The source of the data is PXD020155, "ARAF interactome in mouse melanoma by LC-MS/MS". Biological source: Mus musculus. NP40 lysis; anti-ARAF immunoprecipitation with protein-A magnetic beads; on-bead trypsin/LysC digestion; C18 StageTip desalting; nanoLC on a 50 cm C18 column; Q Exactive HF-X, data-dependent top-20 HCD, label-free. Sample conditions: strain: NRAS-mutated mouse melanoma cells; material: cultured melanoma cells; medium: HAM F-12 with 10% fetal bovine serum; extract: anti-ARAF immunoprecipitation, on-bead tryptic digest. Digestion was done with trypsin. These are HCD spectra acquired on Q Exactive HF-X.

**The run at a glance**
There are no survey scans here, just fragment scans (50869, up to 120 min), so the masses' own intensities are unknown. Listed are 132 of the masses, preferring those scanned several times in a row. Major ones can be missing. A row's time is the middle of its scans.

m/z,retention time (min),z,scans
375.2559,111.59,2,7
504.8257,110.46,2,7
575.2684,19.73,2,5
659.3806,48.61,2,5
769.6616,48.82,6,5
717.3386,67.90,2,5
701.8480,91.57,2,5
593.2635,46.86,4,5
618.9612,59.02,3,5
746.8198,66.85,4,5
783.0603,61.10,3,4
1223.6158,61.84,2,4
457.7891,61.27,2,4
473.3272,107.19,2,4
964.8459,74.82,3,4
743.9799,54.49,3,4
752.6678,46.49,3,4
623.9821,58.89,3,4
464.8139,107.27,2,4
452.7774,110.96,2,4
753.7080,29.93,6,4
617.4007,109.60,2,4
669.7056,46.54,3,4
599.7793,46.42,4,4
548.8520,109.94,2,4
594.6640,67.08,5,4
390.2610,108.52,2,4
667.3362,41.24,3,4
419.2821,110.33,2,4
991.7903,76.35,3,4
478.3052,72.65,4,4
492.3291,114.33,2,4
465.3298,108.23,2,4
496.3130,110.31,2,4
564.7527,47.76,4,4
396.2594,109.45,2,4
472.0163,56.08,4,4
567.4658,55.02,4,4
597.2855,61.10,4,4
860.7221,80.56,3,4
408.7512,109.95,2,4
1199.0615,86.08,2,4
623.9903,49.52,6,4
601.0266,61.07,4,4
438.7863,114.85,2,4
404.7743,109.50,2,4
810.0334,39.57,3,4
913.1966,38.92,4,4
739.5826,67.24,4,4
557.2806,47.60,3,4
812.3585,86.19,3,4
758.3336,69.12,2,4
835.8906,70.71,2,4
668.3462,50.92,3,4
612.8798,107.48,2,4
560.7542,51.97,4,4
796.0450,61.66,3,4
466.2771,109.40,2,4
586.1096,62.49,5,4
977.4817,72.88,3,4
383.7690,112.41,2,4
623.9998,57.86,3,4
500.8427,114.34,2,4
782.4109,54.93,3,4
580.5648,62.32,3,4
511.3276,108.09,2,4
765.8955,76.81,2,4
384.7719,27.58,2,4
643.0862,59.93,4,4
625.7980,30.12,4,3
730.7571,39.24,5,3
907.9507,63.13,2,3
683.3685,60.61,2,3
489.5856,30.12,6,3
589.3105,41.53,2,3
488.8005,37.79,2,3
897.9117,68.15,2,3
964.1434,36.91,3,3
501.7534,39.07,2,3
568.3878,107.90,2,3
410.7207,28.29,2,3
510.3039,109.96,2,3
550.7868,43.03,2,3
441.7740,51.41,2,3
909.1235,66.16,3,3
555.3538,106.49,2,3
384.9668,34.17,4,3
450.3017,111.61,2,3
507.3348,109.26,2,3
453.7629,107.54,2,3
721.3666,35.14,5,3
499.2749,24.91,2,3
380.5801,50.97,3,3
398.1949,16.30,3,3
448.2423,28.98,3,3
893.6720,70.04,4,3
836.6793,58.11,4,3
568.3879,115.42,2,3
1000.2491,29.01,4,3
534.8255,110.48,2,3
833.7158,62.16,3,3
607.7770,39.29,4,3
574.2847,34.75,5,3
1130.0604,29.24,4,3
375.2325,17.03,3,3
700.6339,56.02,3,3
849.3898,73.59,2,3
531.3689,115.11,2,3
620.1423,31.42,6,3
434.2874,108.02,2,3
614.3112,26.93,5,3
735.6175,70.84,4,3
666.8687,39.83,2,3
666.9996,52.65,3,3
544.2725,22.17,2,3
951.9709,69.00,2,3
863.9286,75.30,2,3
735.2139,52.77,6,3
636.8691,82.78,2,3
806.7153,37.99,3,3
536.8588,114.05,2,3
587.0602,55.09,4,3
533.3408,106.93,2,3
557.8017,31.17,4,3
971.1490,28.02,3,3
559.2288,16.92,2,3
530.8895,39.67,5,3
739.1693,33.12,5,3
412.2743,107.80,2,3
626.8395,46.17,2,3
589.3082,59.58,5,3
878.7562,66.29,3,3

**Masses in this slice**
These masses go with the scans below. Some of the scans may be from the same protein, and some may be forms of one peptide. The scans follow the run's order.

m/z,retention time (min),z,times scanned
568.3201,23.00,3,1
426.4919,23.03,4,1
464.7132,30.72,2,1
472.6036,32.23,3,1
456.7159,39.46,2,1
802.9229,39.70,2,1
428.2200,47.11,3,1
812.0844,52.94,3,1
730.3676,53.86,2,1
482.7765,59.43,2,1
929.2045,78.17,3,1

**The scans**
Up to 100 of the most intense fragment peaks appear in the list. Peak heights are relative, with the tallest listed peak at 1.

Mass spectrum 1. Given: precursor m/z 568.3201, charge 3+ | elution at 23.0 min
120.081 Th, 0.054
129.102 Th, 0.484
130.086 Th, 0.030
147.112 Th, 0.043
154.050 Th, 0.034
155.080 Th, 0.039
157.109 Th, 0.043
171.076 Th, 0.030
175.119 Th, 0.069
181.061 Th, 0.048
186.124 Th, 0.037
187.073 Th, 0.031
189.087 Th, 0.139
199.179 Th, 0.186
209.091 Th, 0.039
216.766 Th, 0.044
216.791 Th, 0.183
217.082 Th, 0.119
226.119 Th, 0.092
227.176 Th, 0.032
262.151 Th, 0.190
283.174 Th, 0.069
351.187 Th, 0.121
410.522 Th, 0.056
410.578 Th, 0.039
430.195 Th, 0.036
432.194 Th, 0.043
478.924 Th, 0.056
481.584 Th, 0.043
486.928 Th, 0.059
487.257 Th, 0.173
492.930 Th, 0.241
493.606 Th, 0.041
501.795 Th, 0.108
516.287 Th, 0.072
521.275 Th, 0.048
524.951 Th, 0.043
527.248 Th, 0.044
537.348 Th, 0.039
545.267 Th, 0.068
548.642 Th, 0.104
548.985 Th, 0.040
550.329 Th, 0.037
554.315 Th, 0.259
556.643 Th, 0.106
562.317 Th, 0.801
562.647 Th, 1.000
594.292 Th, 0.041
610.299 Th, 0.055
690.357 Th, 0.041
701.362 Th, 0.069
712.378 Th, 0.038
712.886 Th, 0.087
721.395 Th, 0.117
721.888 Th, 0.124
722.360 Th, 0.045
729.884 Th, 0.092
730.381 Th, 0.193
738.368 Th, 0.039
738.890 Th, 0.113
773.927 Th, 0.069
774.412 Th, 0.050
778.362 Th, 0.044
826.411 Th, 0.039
Annotation: {"155.080": "internal PG", "157.109": "y(1)-H2O", "175.119": "y(1)", "189.087": "internal ES-CO", "199.179": "a(2)", "217.082": "internal ES", "227.176": "b(2)", "262.151": "y(2)", "351.187": "y(6)++", "492.930": "y(13)+++", "501.795": "b(9)++", "527.248": "y(5)-H2O", "537.348": "b(5)", "545.267": "y(5)", "562.317": "prec-H2O+++", "562.647": "prec-NH3+++", "690.357": "y(12)++", "701.362": "y(6)", "712.886": "b(13)-NH3++", "721.395": "b(13)++", "729.884": "y(13)-H2O++", "730.381": "y(13)-NH3++", "738.890": "y(13)++"}
Plausible peptides:
  LLPGRPPRDRGPESR - secure, 99%

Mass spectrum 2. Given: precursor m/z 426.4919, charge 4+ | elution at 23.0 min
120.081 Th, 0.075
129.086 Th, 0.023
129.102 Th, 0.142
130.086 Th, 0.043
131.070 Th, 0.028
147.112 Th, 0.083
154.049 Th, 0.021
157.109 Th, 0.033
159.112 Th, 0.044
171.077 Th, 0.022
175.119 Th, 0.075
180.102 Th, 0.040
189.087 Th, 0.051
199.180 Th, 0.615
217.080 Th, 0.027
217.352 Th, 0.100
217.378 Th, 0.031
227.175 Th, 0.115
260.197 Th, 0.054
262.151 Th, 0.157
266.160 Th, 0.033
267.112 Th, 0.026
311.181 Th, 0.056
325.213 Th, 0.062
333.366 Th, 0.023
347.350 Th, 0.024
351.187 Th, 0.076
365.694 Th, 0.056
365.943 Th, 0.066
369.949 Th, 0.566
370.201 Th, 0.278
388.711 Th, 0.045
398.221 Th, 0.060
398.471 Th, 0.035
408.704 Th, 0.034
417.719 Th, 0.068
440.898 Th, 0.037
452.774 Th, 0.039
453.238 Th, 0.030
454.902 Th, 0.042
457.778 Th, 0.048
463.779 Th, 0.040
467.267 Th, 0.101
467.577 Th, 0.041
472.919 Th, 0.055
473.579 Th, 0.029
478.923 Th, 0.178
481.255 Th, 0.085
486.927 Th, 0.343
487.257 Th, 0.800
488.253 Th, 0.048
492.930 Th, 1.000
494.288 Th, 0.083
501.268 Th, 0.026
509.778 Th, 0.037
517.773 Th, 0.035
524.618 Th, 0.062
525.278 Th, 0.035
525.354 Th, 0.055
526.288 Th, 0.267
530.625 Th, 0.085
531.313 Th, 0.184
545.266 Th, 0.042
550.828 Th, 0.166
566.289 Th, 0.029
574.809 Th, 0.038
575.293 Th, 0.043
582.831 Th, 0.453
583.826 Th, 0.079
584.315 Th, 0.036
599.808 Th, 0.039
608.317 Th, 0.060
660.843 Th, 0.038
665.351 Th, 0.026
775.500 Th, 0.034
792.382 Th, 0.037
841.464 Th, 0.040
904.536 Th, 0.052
The same neutral mass as scan 1, at another charge and at about the same time. The peaks in common include scan 1's b(2), y(1), y(2), y(5), y(6)++ and y(13)+++.
Annotation: {"157.109": "y(1)-H2O", "175.119": "y(1)", "199.180": "a(2)", "227.175": "b(2)", "262.151": "y(2)", "311.181": "internal PGR", "351.187": "y(6)++", "369.949": "y(13)++++", "370.201": "y(13)++++ isotope", "398.221": "y(14)++++", "398.471": "y(14)++++ isotope", "408.704": "y(7)++", "492.930": "y(13)+++", "530.625": "y(14)+++", "545.266": "y(5)", "575.293": "y(10)-NH3++"}
Plausible peptides:
  LLPGRPPRDRGPESR - secure, 99%

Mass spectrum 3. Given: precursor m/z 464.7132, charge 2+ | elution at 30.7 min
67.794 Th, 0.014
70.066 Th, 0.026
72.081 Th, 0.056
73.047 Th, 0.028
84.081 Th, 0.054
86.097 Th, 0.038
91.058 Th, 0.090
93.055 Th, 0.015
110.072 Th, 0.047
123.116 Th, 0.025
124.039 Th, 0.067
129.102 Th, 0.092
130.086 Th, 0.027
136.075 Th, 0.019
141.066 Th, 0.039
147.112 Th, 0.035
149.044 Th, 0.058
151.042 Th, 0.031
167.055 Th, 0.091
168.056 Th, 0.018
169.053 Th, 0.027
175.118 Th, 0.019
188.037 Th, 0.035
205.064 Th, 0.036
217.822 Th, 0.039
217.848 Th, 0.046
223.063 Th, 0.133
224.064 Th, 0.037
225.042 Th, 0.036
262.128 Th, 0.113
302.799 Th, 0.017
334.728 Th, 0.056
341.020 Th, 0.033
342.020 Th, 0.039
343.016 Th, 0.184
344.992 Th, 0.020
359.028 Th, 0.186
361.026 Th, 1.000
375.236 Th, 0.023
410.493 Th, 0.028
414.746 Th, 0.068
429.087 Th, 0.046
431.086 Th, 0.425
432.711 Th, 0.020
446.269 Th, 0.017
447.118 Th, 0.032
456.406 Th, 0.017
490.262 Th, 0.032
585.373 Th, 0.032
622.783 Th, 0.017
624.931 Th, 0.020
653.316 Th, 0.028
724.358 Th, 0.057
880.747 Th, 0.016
Annotation: {"86.097": "imm(L/I)", "136.075": "imm(Y)", "141.066": "b(2)-CH4SO", "175.118": "y(1)", "205.064": "b(2)", "375.236": "y(3)", "432.711": "prec-CH4SO++", "490.262": "y(4)", "653.316": "y(5)", "724.358": "y(6)"}
Plausible peptides:
  GM[Oxidation]AYDLSR - probable, 90%

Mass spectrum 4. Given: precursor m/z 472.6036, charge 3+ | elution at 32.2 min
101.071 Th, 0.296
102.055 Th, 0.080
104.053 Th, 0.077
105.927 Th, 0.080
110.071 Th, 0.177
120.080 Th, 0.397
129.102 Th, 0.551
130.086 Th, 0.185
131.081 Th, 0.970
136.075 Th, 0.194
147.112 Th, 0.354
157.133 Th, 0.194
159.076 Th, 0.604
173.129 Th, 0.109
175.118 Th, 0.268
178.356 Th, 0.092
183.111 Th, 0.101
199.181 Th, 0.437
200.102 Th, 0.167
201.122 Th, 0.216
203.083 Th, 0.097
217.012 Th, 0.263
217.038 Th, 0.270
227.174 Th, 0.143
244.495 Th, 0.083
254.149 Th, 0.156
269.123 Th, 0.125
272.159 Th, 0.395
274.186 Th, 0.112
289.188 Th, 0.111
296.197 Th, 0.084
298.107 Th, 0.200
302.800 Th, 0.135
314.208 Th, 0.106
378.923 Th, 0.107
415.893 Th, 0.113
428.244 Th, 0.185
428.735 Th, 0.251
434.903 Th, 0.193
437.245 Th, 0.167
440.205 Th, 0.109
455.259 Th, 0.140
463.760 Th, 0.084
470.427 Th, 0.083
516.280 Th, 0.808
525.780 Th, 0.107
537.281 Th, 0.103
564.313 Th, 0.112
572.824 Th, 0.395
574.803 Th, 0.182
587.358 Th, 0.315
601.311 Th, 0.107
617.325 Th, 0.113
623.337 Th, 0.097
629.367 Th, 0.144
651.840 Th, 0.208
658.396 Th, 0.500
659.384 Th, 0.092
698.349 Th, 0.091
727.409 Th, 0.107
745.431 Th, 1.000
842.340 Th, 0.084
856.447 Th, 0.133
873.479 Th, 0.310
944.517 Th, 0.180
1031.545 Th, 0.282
Annotation: {"101.071": "imm(Q)", "129.102": "y(1)-H2O", "130.086": "y(1)-NH3", "131.081": "a(2)", "147.112": "y(1)", "159.076": "b(2)", "173.129": "internal LS-CO", "183.111": "internal LS-H2O", "199.181": "internal IL-CO", "200.102": "internal AQ", "201.122": "internal LS", "227.174": "internal IL", "254.149": "b(3)-H2O", "272.159": "b(3)", "296.197": "internal ILS-H2O", "314.208": "internal ILS", "428.244": "y(8)-H2O++", "428.735": "y(8)-NH3++", "437.245": "y(8)++", "463.760": "y(9)-H2O++", "516.280": "y(10)++", "564.313": "y(11)-NH3++", "572.824": "y(11)++", "587.358": "y(5)", "629.367": "y(12)++", "658.396": "y(6)", "727.409": "y(7)-H2O", "745.431": "y(7)", "856.447": "y(8)-NH3", "873.479": "y(8)", "944.517": "y(9)", "1031.545": "y(10)"}
Plausible peptides:
  SAILSAQSAANVRK - secure, 99%

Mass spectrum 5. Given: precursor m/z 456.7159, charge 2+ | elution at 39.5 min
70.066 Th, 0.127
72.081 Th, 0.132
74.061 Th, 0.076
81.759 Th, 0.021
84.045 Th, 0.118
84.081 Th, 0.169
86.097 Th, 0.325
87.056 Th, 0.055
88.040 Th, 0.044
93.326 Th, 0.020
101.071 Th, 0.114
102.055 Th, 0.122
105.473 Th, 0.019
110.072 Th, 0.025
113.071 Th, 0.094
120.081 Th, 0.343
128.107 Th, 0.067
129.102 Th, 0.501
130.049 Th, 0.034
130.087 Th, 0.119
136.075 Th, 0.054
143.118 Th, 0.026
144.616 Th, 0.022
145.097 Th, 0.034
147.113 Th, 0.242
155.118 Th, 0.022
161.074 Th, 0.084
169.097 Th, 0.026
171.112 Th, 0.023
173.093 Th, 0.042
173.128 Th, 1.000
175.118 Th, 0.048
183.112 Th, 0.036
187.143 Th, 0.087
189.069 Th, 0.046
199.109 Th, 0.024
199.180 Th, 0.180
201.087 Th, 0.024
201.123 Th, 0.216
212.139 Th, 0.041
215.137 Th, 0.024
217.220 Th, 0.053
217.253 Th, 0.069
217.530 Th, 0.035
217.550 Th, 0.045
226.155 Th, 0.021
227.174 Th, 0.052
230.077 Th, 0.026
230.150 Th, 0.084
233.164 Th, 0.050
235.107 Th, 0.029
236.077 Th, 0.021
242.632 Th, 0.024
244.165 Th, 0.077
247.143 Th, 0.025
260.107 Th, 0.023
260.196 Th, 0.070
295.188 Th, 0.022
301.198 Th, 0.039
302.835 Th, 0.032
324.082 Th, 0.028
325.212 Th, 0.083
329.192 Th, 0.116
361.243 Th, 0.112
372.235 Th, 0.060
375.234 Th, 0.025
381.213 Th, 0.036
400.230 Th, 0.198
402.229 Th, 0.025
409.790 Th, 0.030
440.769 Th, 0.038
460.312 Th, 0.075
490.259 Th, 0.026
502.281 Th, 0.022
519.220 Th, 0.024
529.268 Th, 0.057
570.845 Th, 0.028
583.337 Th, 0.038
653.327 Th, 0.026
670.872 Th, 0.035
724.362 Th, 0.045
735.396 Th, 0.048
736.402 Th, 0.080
Against scan 3, the neutral mass is about 15.99 Da lighter. The peaks in common include scan 3's y(1), y(3), y(4), y(5) and y(6). Moved by the same mass: scan 3's b(2) to 189.069.
Annotation: {"86.097": "imm(L/I)", "88.040": "imm(D)", "136.075": "imm(Y)", "161.074": "a(2)", "175.118": "y(1)", "189.069": "b(2)", "260.107": "b(3)", "375.234": "y(3)", "490.259": "y(4)", "653.327": "y(5)", "724.362": "y(6)"}
Plausible peptides:
  GMAYDLSR - probable, 90%
Likely also present: RTAAENDFVTLK/3 at m/z 455.58, with y(1) 147.113, y(2) 260.196, b(3) 329.192, y(3) 361.243, b(4) 400.230, y(4) 460.312, b(5) 529.268

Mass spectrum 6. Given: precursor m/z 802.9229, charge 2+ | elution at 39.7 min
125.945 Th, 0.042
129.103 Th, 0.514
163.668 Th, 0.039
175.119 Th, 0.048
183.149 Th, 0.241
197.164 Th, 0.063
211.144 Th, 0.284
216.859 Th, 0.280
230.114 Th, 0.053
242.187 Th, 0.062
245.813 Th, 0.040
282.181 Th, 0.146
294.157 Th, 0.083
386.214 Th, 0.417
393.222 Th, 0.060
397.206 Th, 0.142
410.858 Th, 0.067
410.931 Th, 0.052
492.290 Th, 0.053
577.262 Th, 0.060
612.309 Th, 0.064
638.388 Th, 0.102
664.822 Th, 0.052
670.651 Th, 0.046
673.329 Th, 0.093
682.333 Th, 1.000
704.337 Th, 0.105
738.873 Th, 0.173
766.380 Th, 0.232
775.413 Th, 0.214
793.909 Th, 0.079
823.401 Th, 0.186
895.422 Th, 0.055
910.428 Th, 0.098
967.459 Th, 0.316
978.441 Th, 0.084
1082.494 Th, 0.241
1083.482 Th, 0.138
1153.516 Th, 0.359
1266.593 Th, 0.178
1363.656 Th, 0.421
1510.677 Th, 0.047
Annotation: {"175.119": "y(1)", "183.149": "internal LP-CO", "211.144": "internal LP", "242.187": "b(2)", "282.181": "internal PLA", "386.214": "y(4)", "397.206": "internal PLAD", "577.262": "y(13)++", "612.309": "y(6)", "638.388": "b(6)", "673.329": "y(15)-H2O++", "682.333": "y(15)++", "738.873": "y(16)++", "766.380": "y(8)", "793.909": "prec-H2O++", "823.401": "y(9)", "910.428": "y(10)", "967.459": "y(11)", "1082.494": "y(12)", "1153.516": "y(13)", "1266.593": "y(14)", "1363.656": "y(15)"}
Plausible peptides:
  KLPLADGSGPGPEPGGR - secure, 99%

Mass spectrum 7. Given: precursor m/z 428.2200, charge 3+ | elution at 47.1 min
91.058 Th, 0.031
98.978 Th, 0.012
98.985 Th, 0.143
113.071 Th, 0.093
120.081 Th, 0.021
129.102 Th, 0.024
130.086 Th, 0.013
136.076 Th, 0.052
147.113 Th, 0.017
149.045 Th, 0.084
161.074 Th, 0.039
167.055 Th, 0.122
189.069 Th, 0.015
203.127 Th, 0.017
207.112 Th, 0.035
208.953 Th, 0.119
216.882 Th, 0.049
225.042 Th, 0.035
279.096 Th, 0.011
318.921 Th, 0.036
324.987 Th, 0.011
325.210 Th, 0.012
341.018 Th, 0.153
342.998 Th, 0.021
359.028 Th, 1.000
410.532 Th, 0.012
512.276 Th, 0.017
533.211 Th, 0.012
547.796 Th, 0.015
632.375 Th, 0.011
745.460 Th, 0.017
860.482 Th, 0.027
Compared with scan 5, the neutral mass is about 370.22 Da heavier. The peaks in common include scan 5's b(2). Shifted by that mass: scan 5's y(3) to 745.460 (y(6) here), y(4) to 860.482 (y(7) here).
Annotation: {"129.102": "y(1)-H2O", "130.086": "y(1)-NH3", "136.076": "imm(Y)", "147.113": "y(1)", "161.074": "a(2)", "189.069": "b(2)", "512.276": "y(8)++", "547.796": "y(9)++", "632.375": "y(5)", "745.460": "y(6)", "860.482": "y(7)"}
Plausible peptides:
  GMAYDLSRIEK - probable, 90%

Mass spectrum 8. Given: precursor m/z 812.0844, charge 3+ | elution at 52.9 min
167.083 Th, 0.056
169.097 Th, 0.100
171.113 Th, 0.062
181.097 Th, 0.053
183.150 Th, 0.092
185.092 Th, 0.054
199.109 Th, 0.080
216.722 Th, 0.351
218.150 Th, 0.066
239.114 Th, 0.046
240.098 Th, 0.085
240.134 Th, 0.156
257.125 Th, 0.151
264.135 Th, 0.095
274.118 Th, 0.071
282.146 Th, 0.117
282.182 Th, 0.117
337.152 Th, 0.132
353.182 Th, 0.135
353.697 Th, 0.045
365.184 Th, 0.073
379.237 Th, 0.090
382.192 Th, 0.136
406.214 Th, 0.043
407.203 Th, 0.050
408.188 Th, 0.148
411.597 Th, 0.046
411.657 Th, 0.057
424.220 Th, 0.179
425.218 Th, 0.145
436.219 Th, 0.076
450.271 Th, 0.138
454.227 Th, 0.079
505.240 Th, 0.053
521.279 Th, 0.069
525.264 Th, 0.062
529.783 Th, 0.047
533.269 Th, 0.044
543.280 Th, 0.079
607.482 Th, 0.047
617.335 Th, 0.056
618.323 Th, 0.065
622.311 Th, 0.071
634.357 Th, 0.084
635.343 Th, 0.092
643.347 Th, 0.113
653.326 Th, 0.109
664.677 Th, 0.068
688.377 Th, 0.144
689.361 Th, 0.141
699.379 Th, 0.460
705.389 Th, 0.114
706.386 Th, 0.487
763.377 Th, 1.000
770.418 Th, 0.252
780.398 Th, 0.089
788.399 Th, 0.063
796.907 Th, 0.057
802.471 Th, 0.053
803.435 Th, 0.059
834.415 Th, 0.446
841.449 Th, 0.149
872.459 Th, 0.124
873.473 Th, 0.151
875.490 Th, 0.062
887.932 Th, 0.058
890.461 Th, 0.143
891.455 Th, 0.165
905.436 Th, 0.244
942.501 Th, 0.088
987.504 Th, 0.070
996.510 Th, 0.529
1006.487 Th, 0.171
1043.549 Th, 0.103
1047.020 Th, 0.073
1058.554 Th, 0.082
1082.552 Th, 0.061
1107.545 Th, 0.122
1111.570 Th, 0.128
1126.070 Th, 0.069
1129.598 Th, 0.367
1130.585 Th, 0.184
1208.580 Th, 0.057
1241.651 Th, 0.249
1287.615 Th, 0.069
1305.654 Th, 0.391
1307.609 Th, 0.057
Annotation: {"167.083": "internal PS-H2O", "169.097": "internal PA", "171.113": "internal PT-CO", "181.097": "internal PT-H2O", "185.092": "internal PS", "199.109": "internal PT", "239.114": "b(2)-H2O", "240.098": "b(2)-NH3", "240.134": "internal PAA", "257.125": "b(2)", "264.135": "internal PSP-H2O", "282.146": "internal PSP", "282.182": "internal APL", "337.152": "b(3)-NH3", "353.182": "internal APSP", "382.192": "y(7)++", "407.203": "b(4)-H2O", "408.188": "b(4)-NH3", "424.220": "internal PSPAA", "425.218": "b(4)", "450.271": "internal PAPLA", "505.240": "b(5)-NH3", "543.280": "internal PTTTAA", "617.335": "b(6)-H2O", "618.323": "b(6)-NH3", "635.343": "b(6)", "653.326": "y(13)++", "688.377": "b(7)-H2O", "689.361": "b(7)-NH3", "699.379": "y(7)-CH4SO", "706.386": "b(7)", "763.377": "y(7)", "770.418": "y(8)-CH4SO", "803.435": "b(8)", "834.415": "y(8)", "841.449": "y(9)-CH4SO", "872.459": "b(9)-H2O", "890.461": "b(9)", "891.455": "y(19)-H2O++", "905.436": "y(9)", "942.501": "y(10)-CH4SO", "996.510": "y(21)-H2O++", "1006.487": "y(10)", "1043.549": "y(11)-CH4SO", "1058.554": "b(11)", "1107.545": "y(11)", "1111.570": "b(12)-H2O", "1129.598": "b(12)", "1208.580": "y(12)", "1241.651": "y(13)-CH4SO", "1287.615": "y(13)-H2O", "1305.654": "y(13)"}
Plausible peptides:
  QQPAPLAPSPAAPTTTAAPTTM[Oxidation]AAR - secure, 99%

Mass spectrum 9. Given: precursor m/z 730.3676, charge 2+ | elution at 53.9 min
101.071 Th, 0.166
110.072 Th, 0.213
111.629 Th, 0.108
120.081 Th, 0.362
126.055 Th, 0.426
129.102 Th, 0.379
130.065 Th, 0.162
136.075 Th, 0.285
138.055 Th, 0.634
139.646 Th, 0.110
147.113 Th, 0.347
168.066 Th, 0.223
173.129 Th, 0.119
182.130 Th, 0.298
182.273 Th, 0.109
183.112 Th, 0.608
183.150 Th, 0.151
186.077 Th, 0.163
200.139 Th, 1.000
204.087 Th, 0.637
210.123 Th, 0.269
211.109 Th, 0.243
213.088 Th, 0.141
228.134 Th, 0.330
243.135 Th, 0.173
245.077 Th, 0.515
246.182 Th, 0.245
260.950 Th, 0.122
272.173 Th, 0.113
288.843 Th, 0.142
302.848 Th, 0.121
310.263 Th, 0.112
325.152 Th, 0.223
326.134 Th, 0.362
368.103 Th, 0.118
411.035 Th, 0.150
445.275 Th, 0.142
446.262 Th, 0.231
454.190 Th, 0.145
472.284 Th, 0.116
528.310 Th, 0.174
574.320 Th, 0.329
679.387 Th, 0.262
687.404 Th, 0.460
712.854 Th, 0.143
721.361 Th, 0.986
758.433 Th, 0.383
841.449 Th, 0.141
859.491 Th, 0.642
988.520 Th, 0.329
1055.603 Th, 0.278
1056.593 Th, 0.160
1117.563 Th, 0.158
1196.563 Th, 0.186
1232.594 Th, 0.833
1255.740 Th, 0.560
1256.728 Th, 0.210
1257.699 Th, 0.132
Annotation: {"101.071": "a(1)", "129.102": "y(1)-H2O", "147.113": "y(1)", "200.139": "a(2)", "210.123": "b(2)-H2O", "211.109": "b(2)-NH3", "228.134": "b(2)", "243.135": "internal LE", "245.077": "internal DE", "246.182": "y(2)", "325.152": "b(3)-H2O", "326.134": "b(3)-NH3", "445.275": "y(4)", "454.190": "b(4)-H2O", "574.320": "y(5)", "687.404": "y(6)", "721.361": "prec-H2O++", "758.433": "y(7)", "859.491": "y(8)", "988.520": "y(9)", "1117.563": "y(10)", "1196.563": "b(11)-H2O", "1232.594": "y(11)"}
Plausible peptides:
  QVDEETALEQAVK - secure, 99%

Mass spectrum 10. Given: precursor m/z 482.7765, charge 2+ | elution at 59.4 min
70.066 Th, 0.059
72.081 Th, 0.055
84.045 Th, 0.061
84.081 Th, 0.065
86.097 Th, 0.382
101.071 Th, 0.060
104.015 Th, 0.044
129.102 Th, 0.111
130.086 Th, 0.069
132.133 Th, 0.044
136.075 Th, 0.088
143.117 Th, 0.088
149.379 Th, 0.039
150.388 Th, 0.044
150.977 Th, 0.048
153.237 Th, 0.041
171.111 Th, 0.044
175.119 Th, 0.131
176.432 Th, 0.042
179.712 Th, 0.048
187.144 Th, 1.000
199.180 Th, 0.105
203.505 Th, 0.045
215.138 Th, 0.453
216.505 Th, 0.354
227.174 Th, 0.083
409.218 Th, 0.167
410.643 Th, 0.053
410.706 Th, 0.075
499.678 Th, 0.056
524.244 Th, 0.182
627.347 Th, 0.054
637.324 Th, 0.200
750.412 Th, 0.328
Annotation: {"86.097": "imm(L/I)", "136.075": "imm(Y)", "175.119": "y(1)", "187.144": "a(2)", "199.180": "internal LL-CO", "215.138": "b(2)", "227.174": "internal LL", "409.218": "y(3)", "524.244": "y(4)", "637.324": "y(5)", "750.412": "y(6)"}
Plausible peptides:
  TLLLDAYR - secure, 99%

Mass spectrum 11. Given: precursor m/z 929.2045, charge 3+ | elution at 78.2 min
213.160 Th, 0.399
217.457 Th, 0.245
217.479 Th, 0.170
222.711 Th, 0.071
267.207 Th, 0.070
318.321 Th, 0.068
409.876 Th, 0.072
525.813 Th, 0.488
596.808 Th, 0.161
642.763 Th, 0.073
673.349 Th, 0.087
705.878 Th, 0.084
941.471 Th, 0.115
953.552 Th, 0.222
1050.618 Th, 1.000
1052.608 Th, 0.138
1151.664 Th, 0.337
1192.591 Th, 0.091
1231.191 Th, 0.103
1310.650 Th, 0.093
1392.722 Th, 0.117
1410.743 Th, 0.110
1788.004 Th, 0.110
Annotation: {"213.160": "b(2)", "525.813": "y(10)++", "1050.618": "y(10)", "1151.664": "y(11)", "1788.004": "y(17)"}
Plausible peptides:
  LVIPSATTKSPPEITVTPPTPTLLSPK - uncertain, 60%

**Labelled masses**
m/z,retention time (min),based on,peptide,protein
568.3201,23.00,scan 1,LLPGRPPRDRGPESR,Cabin1
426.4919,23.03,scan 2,LLPGRPPRDRGPESR,Cabin1
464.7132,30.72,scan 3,GM[Oxidation]AYDLSR,Cabin1
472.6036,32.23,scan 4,SAILSAQSAANVRK,Cabin1
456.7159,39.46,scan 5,GMAYDLSR,Cabin1
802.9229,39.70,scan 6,KLPLADGSGPGPEPGGR,Cabin1
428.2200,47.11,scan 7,GMAYDLSRIEK,Cabin1
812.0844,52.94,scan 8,QQPAPLAPSPAAPTTTAAPTTM[Oxidation]AAR,Cabin1
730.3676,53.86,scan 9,QVDEETALEQAVK,Cabin1
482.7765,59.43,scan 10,TLLLDAYR,Cabin1
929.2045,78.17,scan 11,LVIPSATTKSPPEITVTPPTPTLLSPK (uncertain),"Cabin1, if the peptide is right"

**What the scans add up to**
- Scans 1, 2, 3, 4, 5, 6, 7, 8, 9 and 10: 8 peptides of Calcineurin-binding protein cabin-1 (Cabin1, G3X8Q1). These scans cover residues 1708-1724, 1779-1793, 1808-1832, 1859-1866, 1874-1884, 1895-1907 and 2141-2154 of its 2187 residues. Scan 11 may belong here too.